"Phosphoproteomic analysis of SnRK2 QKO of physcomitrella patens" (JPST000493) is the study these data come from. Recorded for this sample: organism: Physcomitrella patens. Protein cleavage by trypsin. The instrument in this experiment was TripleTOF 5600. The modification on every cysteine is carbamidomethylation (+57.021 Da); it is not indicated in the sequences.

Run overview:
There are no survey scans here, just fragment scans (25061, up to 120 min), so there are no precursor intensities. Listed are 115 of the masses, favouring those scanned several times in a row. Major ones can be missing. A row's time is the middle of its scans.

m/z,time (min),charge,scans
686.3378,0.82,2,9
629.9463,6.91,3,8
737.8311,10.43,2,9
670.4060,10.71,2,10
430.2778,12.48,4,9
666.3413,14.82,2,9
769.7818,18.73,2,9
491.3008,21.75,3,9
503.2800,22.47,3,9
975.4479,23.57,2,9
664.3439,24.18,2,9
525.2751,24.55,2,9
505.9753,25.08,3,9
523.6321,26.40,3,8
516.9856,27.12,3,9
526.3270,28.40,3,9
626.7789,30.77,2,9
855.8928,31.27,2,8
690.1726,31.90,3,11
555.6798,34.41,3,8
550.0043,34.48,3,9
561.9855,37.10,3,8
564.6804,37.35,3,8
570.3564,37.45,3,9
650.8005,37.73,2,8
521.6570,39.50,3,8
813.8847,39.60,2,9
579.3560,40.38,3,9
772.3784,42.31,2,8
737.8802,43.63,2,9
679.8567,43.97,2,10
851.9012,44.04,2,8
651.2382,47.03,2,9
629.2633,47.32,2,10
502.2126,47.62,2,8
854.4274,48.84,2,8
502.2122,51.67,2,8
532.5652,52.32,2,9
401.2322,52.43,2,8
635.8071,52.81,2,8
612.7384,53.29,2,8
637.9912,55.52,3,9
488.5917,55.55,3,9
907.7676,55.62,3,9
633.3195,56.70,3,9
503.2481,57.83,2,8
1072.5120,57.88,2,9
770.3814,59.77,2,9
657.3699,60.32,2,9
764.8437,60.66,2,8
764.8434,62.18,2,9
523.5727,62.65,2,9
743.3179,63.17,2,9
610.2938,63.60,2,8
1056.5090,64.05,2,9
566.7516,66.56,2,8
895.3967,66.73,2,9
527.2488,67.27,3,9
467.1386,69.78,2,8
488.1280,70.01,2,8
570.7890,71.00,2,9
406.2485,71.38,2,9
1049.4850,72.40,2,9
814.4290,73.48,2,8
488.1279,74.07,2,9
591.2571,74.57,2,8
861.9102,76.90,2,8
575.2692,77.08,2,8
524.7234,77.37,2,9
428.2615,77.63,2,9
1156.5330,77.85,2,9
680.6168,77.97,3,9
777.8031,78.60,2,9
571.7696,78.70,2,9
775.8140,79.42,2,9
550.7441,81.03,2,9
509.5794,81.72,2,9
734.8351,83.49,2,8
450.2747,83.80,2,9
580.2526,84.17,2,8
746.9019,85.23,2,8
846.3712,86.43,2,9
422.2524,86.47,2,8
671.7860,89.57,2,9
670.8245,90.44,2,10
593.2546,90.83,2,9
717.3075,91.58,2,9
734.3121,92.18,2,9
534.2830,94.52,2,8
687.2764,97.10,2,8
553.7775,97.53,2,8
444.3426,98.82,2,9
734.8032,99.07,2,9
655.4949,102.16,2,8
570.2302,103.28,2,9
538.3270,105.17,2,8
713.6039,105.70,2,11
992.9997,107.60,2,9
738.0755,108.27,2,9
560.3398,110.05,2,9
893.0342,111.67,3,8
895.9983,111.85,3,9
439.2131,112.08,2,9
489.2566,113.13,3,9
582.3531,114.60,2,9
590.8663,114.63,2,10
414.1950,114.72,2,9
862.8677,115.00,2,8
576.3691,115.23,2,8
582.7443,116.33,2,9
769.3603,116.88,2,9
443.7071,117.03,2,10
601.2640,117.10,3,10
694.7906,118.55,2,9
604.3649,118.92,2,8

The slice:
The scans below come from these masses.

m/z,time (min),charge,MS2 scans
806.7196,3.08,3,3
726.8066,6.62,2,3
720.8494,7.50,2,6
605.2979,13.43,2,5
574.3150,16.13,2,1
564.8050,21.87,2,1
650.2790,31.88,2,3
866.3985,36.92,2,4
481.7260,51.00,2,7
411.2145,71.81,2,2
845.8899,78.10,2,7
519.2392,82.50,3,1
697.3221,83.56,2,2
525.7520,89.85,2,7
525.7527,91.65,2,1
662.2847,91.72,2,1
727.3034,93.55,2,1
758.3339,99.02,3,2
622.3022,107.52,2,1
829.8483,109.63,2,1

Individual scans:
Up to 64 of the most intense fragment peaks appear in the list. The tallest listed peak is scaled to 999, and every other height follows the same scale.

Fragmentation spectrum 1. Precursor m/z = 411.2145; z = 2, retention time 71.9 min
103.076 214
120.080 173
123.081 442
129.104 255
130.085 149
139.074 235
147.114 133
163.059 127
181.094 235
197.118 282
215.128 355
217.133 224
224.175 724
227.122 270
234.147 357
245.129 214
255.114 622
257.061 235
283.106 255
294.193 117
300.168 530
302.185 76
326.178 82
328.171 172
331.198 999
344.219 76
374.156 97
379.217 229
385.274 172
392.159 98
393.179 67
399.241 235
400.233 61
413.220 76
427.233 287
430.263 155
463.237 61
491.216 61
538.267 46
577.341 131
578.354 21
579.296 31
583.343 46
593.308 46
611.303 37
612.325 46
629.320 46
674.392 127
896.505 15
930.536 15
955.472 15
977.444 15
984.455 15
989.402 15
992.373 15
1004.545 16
Fragment ions:
147.114  y1
234.147  y2
331.198  y3
430.263  y4
577.341  y5
674.392  y6
392.159  b3
129.104  y1-H2O
130.085  y1-NH3
374.156  b3-H2O
379.217  parent-CH4SO(2+)
120.080  imm F
Peptide call: M[+15.9949]PFVPSK 99%

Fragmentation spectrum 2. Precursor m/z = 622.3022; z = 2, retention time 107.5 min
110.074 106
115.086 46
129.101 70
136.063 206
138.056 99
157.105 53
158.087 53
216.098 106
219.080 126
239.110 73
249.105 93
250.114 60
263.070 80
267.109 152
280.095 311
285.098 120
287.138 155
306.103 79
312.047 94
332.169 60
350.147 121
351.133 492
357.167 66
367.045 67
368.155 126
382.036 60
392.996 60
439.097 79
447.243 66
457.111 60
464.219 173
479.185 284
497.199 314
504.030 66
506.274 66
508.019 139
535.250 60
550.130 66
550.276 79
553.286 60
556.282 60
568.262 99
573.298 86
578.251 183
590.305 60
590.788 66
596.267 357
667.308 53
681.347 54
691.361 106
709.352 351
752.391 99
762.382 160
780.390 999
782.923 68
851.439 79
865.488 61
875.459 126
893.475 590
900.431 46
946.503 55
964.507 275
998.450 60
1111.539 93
Fragment ions:
280.095  y2
351.133  y3
464.219  y4
535.250  y5
368.155  b3
497.199  b4
596.267  b5
709.352  b6
780.390  b7
893.475  b8
447.243  b8(2+)
964.507  b9
1111.539  b10
556.282  b10(2+)
216.098  y2-CH4SO
263.070  y2-NH3
350.147  b3-H2O
479.185  b4-H2O
578.251  b5-H2O
762.382  b7-H2O
875.459  b8-H2O
946.503  b9-H2O
752.391  a7
590.305  parent-CH4SO(2+)
219.080  internal-AM[+15.9949]
267.109  internal-HE
110.074  imm H
Peptide call: ETHEVIAIAM[+15.9949]N 99%

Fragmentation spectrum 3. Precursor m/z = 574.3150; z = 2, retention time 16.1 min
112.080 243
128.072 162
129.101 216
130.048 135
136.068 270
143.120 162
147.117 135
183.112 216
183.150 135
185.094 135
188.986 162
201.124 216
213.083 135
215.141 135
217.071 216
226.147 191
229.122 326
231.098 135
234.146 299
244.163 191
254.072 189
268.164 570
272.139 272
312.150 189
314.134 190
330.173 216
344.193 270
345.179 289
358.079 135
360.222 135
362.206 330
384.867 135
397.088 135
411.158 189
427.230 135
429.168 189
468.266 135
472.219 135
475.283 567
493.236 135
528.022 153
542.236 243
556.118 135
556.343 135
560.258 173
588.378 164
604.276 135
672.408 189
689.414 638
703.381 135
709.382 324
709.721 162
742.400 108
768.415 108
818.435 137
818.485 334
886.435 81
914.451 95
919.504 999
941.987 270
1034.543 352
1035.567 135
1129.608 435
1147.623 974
Fragment ions:
234.146  y2
362.206  y3
475.283  y4
588.378  y5
689.414  y6
919.504  y8
1034.543  y9
229.122  b2
560.258  b5
129.101  y1-H2O
344.193  y3-H2O
345.179  y3-NH3
312.150  b3-H2O
542.236  b5-H2O
768.415  b7-H2O
201.124  a2
1147.623  parent
Peptide call: LDTETLLQSK 99%

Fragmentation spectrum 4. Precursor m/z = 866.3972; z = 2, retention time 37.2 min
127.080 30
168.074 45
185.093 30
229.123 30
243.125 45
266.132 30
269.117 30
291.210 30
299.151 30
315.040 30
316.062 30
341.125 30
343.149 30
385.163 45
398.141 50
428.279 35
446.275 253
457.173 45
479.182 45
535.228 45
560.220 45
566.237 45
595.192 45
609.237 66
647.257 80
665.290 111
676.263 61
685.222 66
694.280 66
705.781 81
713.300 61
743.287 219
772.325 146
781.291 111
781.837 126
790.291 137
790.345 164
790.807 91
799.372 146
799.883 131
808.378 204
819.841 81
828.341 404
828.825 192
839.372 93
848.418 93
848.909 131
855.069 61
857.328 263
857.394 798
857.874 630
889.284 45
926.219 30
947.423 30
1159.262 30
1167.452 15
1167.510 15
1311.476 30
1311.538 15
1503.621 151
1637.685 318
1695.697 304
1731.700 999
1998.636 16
Fragment ions: -
Peptide call: none found

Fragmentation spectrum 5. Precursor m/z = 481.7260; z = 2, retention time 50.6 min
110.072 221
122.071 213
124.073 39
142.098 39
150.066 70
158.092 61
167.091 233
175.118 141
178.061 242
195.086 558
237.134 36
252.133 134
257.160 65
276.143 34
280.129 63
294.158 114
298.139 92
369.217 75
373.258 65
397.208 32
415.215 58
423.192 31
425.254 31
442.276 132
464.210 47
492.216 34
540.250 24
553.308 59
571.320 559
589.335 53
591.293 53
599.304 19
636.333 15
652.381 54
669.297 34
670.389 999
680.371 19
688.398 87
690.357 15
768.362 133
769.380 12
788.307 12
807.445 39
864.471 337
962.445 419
Fragment ions:
175.118  y1
373.258  y3
540.250  y4
669.297  y5
768.362  y6
195.086  b2
294.158  b3
423.192  b4
158.092  y1-NH3
257.160  y2-NH3
442.276  y4-H3PO4
571.320  y5-H3PO4
670.389  y6-H3PO4
807.445  y7-H3PO4
276.143  b3-H2O
492.216  b5-H3PO4
591.293  b6-H3PO4
690.357  b7-H3PO4
167.091  a2
962.445  parent
237.134  internal-HV
110.072  imm H
Peptide call: GHVES[+79.9663]VVR 99%

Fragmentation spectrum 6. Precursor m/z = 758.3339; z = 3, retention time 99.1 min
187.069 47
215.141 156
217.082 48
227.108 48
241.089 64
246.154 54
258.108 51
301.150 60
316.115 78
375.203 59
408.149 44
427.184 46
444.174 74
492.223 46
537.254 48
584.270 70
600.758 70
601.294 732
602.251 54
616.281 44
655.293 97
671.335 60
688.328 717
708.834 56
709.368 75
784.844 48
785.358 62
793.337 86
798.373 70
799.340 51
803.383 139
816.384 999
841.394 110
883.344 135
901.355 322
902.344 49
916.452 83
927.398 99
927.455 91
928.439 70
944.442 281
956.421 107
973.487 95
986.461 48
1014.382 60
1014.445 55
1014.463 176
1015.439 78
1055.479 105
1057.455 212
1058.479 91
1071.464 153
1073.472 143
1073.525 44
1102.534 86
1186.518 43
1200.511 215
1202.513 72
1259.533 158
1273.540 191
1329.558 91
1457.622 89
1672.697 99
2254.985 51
Fragment ions:
246.154  y2
375.203  y3
601.294  y5
301.150  y5(2+)
688.328  y6
816.384  y8
944.442  y9
1073.472  y10
537.254  y10(2+)
1202.513  y11
1259.533  y12
901.355  b7
1014.445  b8
1071.464  b9
1200.511  b10
600.758  b10(2+)
1329.558  b11
1457.622  b12
793.337  b14(2+)
1672.697  b15
584.270  y5-NH3
798.373  y8-H2O
1055.479  y10-H2O
803.383  b7-H3PO4
883.344  b7-H2O
916.452  b8-H3PO4
973.487  b9-H3PO4
1102.534  b10-H3PO4
616.281  b11-H3PO4(2+)
708.834  b13-H3PO4(2+)
258.108  internal-EQ
316.115  internal-GEE
427.184  internal-PEEA
444.174  internal-GEEQ
Peptide call: RVYS[+79.9663]NSNLGEEQGASPEEAR 80%; or RVYSNS[+79.9663]NLGEEQGASPEEAR 20%
These differ only in where the modification sits.

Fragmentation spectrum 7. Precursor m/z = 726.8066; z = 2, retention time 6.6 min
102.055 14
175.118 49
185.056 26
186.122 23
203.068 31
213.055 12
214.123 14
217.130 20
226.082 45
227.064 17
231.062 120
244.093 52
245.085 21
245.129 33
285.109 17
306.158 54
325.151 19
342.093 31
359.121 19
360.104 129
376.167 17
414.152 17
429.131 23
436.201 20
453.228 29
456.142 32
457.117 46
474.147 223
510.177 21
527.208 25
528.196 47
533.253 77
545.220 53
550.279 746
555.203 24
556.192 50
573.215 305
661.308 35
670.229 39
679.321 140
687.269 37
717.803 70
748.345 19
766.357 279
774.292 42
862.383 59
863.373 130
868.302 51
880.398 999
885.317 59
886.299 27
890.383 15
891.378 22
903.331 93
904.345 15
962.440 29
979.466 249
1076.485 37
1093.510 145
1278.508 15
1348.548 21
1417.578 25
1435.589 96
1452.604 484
Fragment ions:
175.118  y1
306.158  y2
880.398  y7
979.466  y8
244.093  b3
359.121  b4
474.147  b5
573.215  b6
1278.508  b12
862.383  y7-H2O
863.373  y7-NH3
962.440  y8-NH3
1076.485  y9-H2O
226.082  b3-H2O
456.142  b5-H2O
555.203  b6-H2O
545.220  a6
717.803  parent-H2O(2+)
1452.604  parent
203.068  internal-DD-CO
231.062  internal-DD
102.055  imm E
Peptide call: DGADDVGIM[+15.9949]QEMR 75%

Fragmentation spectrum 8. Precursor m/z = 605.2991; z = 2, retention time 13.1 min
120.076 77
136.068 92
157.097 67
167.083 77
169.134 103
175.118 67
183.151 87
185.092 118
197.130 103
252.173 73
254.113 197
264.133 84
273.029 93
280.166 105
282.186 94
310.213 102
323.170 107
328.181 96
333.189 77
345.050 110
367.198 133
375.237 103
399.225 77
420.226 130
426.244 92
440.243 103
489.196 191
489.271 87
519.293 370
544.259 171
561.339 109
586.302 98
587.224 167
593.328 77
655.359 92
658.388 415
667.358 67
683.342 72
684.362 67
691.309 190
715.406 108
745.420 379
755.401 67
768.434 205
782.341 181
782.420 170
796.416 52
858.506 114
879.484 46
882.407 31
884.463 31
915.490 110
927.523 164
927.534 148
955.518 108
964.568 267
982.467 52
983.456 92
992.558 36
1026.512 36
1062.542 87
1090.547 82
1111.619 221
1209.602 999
Fragment ions:
175.118  y1
375.237  y3
561.339  y5
658.388  y6
745.420  y7
858.506  y8
185.092  b2
927.523  y9-H3PO4
167.083  b2-H2O
254.113  b3-H3PO4
367.198  b4-H3PO4
157.097  a2
Peptide call: SPS[+79.9663]ISPSVSLR 80%; or S[+79.9663]PSISPSVSLR 15%
These differ only in where the modification sits.

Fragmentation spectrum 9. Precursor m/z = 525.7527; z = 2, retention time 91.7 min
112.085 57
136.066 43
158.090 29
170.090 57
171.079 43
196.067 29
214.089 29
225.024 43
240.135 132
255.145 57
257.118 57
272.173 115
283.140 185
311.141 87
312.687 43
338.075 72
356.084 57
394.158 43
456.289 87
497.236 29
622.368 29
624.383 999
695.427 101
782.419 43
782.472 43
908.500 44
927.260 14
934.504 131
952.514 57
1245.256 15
Fragment ions:
272.173  y2
456.289  y4
624.383  y6
695.427  y7
356.084  b3
158.090  y1-NH3
255.145  y2-NH3
171.079  b2-H3PO4
338.075  b3-H2O
497.236  b6-H3PO4
240.135  internal-APA
Peptide call: S[+79.9663]TSAPAALPR 70%; or ST[+79.9663]SAPAALPR 25%
These differ only in where the modification sits.

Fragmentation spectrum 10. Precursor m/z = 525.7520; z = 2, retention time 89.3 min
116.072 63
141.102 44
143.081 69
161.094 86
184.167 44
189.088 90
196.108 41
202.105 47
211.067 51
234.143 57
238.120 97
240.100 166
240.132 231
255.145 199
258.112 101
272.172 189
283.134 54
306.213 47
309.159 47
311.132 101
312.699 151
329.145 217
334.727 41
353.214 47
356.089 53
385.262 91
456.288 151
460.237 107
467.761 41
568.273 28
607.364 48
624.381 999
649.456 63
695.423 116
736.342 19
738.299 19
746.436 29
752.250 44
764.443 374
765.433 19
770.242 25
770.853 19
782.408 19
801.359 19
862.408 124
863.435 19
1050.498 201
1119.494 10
Fragment ions:
272.172  y2
385.262  y3
456.288  y4
624.381  y6
312.699  y6(2+)
695.423  y7
862.408  y8
189.088  b2
356.089  b3
255.145  y2-NH3
607.364  y6-NH3
764.443  y8-H3PO4
258.112  b3-H3PO4
329.145  b4-H3PO4
568.273  b7-H3PO4
161.094  a2
1050.498  parent
143.081  internal-AA
Peptide call: STS[+79.9663]APAALPR 99%

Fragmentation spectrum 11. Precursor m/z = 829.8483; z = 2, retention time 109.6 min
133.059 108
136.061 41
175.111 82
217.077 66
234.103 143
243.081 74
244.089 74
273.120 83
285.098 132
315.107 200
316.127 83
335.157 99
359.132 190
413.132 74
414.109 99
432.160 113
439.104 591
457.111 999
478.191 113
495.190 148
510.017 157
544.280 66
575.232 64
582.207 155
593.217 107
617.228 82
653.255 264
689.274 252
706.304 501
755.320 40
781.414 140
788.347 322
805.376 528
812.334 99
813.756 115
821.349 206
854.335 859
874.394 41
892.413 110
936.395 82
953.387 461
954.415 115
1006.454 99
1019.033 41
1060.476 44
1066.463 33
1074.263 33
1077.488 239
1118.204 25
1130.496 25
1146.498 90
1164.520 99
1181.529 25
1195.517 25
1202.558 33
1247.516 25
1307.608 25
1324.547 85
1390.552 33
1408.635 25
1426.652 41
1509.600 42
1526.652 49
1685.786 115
Fragment ions:
133.059  y1
335.157  y3
495.190  y4
582.207  y5
653.255  y6
854.335  y8
953.387  y9
1066.463  y10
1181.529  y11
478.191  b4
593.217  b5
706.304  b6
805.376  b7
892.413  b8
1006.454  b9
1077.488  b10
1164.520  b11
1324.547  b12
1526.652  b14
689.274  b6-NH3
788.347  b7-NH3
874.394  b8-H2O
1060.476  b10-NH3
1146.498  b11-H2O
1509.600  b14-NH3
821.349  parent-NH3(2+)
273.120  internal-SNA
Peptide call: YANEDIVSNASCTTN 99%

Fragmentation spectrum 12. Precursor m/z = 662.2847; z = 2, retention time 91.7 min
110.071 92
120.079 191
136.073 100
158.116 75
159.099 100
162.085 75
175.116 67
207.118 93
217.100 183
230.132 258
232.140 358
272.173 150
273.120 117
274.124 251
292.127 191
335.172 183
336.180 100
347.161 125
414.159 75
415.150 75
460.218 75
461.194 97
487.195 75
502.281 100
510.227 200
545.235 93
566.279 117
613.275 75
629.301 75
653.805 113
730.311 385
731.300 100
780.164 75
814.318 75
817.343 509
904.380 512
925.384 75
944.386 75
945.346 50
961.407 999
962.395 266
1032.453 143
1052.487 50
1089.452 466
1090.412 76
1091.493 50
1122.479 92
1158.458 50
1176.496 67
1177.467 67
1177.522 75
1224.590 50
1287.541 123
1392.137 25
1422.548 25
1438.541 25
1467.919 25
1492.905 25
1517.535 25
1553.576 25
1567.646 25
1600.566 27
Fragment ions:
175.116  y1
232.140  y2
347.161  y3
510.227  y4
730.311  y6
817.343  y7
904.380  y8
961.407  y9
1032.453  y10
1089.452  y11
545.235  y11(2+)
1176.496  y12
292.127  b3
814.318  b9
944.386  y9-NH3
1158.458  y12-H2O
217.100  b2-H2O
274.124  b3-H2O
273.120  internal-SGAG
120.079  imm F
136.073  imm Y
Peptide call: FSGAGSSGYYDGR 99%

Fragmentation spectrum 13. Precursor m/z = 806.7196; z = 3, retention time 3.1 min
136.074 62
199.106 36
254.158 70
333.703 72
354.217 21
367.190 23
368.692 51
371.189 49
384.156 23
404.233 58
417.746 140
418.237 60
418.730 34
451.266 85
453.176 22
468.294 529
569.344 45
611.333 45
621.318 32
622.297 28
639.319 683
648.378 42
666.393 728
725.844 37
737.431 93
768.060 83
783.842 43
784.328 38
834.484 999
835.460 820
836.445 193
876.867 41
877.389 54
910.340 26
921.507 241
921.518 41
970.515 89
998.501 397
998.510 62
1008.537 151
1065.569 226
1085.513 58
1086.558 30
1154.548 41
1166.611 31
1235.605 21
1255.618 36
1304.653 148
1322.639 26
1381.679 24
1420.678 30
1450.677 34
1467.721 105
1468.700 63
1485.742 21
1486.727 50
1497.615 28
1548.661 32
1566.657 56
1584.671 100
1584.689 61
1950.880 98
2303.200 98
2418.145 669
Fragment ions:
468.294  y4
569.344  y5
666.393  y6
333.703  y6(2+)
737.431  y7
834.484  y8
417.746  y8(2+)
921.518  y9
1008.537  y10
1065.569  y11
1166.611  y12
254.158  b2
639.319  b6
368.692  b7(2+)
998.501  b9
1497.615  b14
1584.671  b15
876.867  b17(2+)
1950.880  b19
354.217  y3-NH3
451.266  y4-NH3
648.378  y6-H2O
1485.742  y15-H3PO4
621.318  b6-H2O
622.297  b6-NH3
1154.548  b11-H3PO4
1255.618  b12-H3PO4
1566.657  b15-H2O
783.842  b15-H2O(2+)
784.328  b15-NH3(2+)
970.515  a9
2418.145  parent
199.106  internal-PT
136.074  imm Y
Peptide call: RPSPSNPVYS[+79.9663]STGSSPAPTPPVR 65%; or RPSPSNPVYSS[+79.9663]TGSSPAPTPPVR 35%
These differ only in where the modification sits.

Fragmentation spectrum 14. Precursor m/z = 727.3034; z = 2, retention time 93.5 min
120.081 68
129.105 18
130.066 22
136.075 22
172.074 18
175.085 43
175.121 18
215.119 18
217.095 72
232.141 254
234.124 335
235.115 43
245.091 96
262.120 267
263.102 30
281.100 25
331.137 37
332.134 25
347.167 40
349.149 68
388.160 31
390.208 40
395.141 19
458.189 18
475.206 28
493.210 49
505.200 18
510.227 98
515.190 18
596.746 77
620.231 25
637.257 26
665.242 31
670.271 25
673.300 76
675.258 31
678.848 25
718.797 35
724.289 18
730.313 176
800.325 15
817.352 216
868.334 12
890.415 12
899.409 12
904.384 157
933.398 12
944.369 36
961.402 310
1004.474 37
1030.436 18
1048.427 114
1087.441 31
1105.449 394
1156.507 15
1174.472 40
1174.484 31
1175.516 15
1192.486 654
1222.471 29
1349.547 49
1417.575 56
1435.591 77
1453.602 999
Fragment ions:
175.121  y1
232.141  y2
347.167  y3
510.227  y4
673.300  y5
730.313  y6
817.352  y7
904.384  y8
961.402  y9
1048.427  y10
1105.449  y11
1192.486  y12
596.746  y12(2+)
670.271  y13(2+)
262.120  b2
349.149  b3
493.210  b5
637.257  b7
724.289  b8
944.369  b10
1222.471  b12
800.325  y7-NH3
1030.436  y10-H2O
1087.441  y11-H2O
1174.472  y12-H2O
245.091  b2-NH3
331.137  b3-H2O
388.160  b4-H2O
620.231  b7-NH3
234.124  a2
718.797  parent-NH3(2+)
1453.602  parent
120.081  imm F
136.075  imm Y
Peptide call: NFSGSGSSGYYDGR 99%

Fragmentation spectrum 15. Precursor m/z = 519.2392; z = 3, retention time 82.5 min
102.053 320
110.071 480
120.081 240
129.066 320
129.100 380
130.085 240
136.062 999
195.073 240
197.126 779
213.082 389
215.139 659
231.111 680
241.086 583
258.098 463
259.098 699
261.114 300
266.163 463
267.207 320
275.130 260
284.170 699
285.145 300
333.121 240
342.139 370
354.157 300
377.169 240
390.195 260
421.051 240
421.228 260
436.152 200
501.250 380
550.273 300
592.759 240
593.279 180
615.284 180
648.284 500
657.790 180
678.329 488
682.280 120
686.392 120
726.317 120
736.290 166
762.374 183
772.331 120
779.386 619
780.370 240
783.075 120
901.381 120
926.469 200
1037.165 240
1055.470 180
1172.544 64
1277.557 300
Fragment ions:
284.170  y2
421.228  y3
550.273  y4
678.329  y5
779.386  y6
390.195  y6(2+)
1055.470  y8
592.759  y9(2+)
129.100  y1-H2O
130.085  y1-NH3
648.284  y10-H2O(2+)
215.139  a2
110.071  imm H
120.081  imm F
Peptide call: EIEEEFTQEHHK 99%

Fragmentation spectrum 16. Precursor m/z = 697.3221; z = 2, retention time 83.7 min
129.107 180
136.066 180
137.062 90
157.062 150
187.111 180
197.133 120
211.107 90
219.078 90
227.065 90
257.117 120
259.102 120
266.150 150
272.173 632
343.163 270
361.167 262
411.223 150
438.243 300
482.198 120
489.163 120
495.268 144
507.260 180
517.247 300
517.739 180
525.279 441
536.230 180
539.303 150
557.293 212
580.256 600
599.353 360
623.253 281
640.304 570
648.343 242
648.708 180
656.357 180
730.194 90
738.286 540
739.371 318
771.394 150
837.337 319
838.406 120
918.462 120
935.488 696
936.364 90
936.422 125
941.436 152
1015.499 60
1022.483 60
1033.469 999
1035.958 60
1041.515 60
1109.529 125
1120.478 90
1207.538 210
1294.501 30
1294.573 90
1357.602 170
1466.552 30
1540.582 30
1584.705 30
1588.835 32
Fragment ions:
272.173  y2
536.230  y4
623.253  y5
738.286  y6
837.337  y7
936.422  y8
1033.469  y9
517.247  y9(2+)
1207.538  y11
1294.573  y12
361.167  b4
557.293  b6
656.357  b7
771.394  b8
438.243  y4-H3PO4
525.279  y5-H3PO4
640.304  y6-H3PO4
739.371  y7-H3PO4
935.488  y9-H3PO4
343.163  b4-H2O
648.343  parent-H3PO4(2+)
411.223  internal-PVVD
Peptide call: VSSSPVVDSPS[+79.9663]PR 99%

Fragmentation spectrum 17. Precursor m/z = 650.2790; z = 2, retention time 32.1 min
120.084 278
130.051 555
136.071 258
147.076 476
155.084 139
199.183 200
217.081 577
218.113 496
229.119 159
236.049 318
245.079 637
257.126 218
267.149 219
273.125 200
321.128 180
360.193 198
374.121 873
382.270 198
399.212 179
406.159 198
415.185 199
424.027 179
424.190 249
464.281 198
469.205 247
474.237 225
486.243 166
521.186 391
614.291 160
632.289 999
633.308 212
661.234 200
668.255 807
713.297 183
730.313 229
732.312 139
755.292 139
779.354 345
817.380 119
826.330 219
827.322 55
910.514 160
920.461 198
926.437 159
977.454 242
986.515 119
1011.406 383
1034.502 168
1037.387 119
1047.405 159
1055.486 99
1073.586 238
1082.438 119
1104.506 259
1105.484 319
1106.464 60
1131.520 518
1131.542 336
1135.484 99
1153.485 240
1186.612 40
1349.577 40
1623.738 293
Fragment ions:
147.076  y1
218.113  y2
360.193  y4
474.237  y5
632.289  y7
779.354  y8
926.437  y9
1055.486  y10
245.079  b2
374.121  b3
521.186  b4
668.255  b5
755.292  b6
826.330  b7
1011.406  b9
1082.438  b10
1153.485  b11
130.051  y1-NH3
614.291  y7-H2O
1135.484  b11-H2O
217.081  a2
257.126  internal-ANA
406.159  internal-EEF
424.190  internal-EFF
Peptide call: DEEFFSANAAAQ 99%

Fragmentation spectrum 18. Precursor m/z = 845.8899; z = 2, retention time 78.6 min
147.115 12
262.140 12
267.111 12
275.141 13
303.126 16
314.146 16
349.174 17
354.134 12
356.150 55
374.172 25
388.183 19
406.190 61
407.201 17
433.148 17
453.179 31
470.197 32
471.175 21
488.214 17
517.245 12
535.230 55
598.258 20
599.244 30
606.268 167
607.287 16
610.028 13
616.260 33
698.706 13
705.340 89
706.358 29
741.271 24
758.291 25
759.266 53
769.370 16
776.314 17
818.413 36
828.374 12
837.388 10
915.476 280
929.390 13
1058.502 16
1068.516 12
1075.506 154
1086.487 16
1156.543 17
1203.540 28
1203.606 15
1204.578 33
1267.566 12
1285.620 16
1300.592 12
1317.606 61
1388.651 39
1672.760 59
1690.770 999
Fragment ions:
147.115  y1
262.140  y2
349.174  y3
406.190  y4
535.230  y5
606.268  y6
705.340  y7
818.413  y8
915.476  y9
1075.506  y10
1317.606  y12
1388.651  y13
303.126  b4
374.172  b5
488.214  b6
616.260  b7
776.314  b8
1156.543  b12
388.183  y4-H2O
1058.502  y10-NH3
1300.592  y12-NH3
356.150  b5-H2O
470.197  b6-H2O
471.175  b6-NH3
598.258  b7-H2O
599.244  b7-NH3
758.291  b8-H2O
759.266  b8-NH3
1267.566  b13-H2O
837.388  parent-NH3(2+)
1690.770  parent
314.146  internal-ANQ
Peptide call: GSGTANQCPIVAEGSDK 99%

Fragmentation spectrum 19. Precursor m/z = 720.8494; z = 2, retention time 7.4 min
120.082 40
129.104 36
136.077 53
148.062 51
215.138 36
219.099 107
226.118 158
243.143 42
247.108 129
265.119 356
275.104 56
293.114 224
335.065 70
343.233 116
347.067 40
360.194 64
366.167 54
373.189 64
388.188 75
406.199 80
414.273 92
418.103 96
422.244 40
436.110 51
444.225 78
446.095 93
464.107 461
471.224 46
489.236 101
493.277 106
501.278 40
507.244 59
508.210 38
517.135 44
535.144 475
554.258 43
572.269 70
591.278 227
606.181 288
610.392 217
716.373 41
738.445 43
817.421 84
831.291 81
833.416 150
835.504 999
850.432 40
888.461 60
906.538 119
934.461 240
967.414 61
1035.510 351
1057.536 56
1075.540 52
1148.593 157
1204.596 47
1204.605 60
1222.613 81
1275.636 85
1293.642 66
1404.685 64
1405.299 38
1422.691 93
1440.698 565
Fragment ions:
148.062  y1
219.099  y2
366.167  y3
591.278  y5
360.194  y6(2+)
833.416  y7
934.461  y8
1035.510  y9
1148.593  y10
293.114  b2
406.199  b3
507.244  b4
850.432  b7
1075.540  b9
1222.613  b10
1293.642  b11
275.104  b2-H2O
388.188  b3-H2O
489.236  b4-H2O
1057.536  b9-H2O
1204.596  b10-H2O
1275.636  b11-H2O
265.119  a2
1440.698  parent
373.189  internal-PQF
444.225  internal-PQFA
120.082  imm F
136.077  imm Y
Peptide call: EYLTTNKPQFAE 90%

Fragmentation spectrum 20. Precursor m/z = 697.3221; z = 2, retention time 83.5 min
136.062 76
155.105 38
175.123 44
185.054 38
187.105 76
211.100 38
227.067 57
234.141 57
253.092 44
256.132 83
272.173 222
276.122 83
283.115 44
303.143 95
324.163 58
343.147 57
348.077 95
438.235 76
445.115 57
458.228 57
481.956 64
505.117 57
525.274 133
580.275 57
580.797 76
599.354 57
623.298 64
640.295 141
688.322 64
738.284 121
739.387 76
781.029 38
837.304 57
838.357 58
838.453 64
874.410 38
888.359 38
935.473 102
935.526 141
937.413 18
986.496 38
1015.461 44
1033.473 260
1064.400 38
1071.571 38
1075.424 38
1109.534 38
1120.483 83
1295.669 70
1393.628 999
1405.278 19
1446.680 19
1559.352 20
The same precursor as scan 16 and at about the same time. Recurring here: that scan's y2, y6 and y9.
Fragment ions:
272.173  y2
738.284  y6
1033.473  y9
1120.483  y10
187.105  b2
458.228  b5
525.274  y5-H3PO4
640.295  y6-H3PO4
739.387  y7-H3PO4
838.453  y8-H3PO4
1015.461  y9-H2O
256.132  b3-H2O
688.322  parent-H2O(2+)
Peptide call: VSSSPVVDSPS[+79.9663]PR 65%; or VSSSPVVDS[+79.9663]PSPR 30%
These differ only in where the modification sits.

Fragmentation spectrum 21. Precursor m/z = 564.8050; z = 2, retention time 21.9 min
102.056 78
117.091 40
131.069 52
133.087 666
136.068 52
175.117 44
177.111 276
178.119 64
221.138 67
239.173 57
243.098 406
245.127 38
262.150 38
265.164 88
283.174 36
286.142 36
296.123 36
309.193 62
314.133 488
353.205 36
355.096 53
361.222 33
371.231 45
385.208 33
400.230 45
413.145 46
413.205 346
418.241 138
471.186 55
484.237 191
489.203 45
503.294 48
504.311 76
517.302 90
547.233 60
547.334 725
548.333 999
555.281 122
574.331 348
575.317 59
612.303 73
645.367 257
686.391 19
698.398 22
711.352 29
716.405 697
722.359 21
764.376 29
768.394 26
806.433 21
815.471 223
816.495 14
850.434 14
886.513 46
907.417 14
Fragment ions:
175.117  y1
262.150  y2
361.222  y3
418.241  y4
517.302  y5
574.331  y6
645.367  y7
716.405  y8
815.471  y9
886.513  y10
243.098  b2
314.133  b3
413.205  b4
484.237  b5
555.281  b6
612.303  b7
768.394  b9
245.127  y2-NH3
400.230  y4-H2O
698.398  y8-H2O
296.123  b3-H2O
286.142  a3
385.208  a4
102.056  imm E
Peptide call: [+42.0106]-AEAVAAGVGVSR 99%

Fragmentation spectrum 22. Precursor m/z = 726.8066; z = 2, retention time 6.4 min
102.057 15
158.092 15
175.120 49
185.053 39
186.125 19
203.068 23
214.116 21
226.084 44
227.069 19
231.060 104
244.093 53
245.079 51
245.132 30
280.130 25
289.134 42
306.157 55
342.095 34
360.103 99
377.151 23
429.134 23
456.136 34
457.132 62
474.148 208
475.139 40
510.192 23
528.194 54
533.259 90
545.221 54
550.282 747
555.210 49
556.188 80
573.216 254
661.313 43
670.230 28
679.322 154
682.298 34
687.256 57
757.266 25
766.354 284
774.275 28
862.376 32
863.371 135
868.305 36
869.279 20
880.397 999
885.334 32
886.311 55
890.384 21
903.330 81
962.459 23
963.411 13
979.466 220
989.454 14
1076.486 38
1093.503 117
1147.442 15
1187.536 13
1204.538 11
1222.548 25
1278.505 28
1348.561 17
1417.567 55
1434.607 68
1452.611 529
Fragment ions:
175.120  y1
306.157  y2
880.397  y7
979.466  y8
244.093  b3
474.148  b5
573.216  b6
1147.442  b11
1278.505  b12
158.092  y1-NH3
289.134  y2-NH3
862.376  y7-H2O
863.371  y7-NH3
962.459  y8-NH3
1076.486  y9-H2O
226.084  b3-H2O
456.136  b5-H2O
555.210  b6-H2O
545.221  a6
1452.611  parent
203.068  internal-DD-CO
231.060  internal-DD
Peptide call: DGADDVGIM[+15.9949]QEMR 75%

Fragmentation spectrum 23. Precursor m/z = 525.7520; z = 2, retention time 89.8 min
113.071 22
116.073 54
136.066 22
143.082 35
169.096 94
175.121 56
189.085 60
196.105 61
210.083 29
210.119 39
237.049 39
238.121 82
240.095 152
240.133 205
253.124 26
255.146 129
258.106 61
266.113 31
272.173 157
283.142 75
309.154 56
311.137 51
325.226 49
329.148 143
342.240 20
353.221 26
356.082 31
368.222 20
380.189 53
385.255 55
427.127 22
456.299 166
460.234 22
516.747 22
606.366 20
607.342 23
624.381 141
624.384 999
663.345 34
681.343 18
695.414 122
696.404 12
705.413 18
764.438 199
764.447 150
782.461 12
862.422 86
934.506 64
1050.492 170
Same precursor as scan 10. The peaks in common include scan 10's b2, b3, y2, y3, y4, y6, y7 and y8.
Fragment ions:
175.121  y1
272.173  y2
385.255  y3
456.299  y4
624.384  y6
695.414  y7
862.422  y8
189.085  b2
356.082  b3
427.127  b4
255.146  y2-NH3
368.222  y3-NH3
764.438  y8-H3PO4
258.106  b3-H3PO4
329.148  b4-H3PO4
681.343  b8-H3PO4
516.747  parent-H2O(2+)
143.082  internal-AA
169.096  internal-AP
240.133  internal-APA
353.221  internal-PAAL
Peptide call: STS[+79.9663]APAALPR 98%

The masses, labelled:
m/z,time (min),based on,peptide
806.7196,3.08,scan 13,RPSPSNPVYS[+79.9663]STGSSPAPTPPVR (site uncertain)
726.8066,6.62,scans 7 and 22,DGADDVGIM[+15.9949]QEMR (uncertain)
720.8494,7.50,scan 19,EYLTTNKPQFAE
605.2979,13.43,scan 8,SPS[+79.9663]ISPSVSLR (site uncertain)
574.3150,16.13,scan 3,LDTETLLQSK
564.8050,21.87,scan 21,[+42.0106]-AEAVAAGVGVSR
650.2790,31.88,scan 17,DEEFFSANAAAQ
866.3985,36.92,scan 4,not assigned
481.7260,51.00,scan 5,GHVES[+79.9663]VVR
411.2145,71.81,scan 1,M[+15.9949]PFVPSK
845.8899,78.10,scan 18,GSGTANQCPIVAEGSDK
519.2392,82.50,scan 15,EIEEEFTQEHHK
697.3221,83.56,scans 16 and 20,VSSSPVVDSPS[+79.9663]PR
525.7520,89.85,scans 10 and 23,STS[+79.9663]APAALPR
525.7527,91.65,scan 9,S[+79.9663]TSAPAALPR (site uncertain)
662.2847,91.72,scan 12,FSGAGSSGYYDGR
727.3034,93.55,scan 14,NFSGSGSSGYYDGR
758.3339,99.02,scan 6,RVYS[+79.9663]NSNLGEEQGASPEEAR (site uncertain)
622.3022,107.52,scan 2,ETHEVIAIAM[+15.9949]N
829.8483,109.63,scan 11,YANEDIVSNASCTTN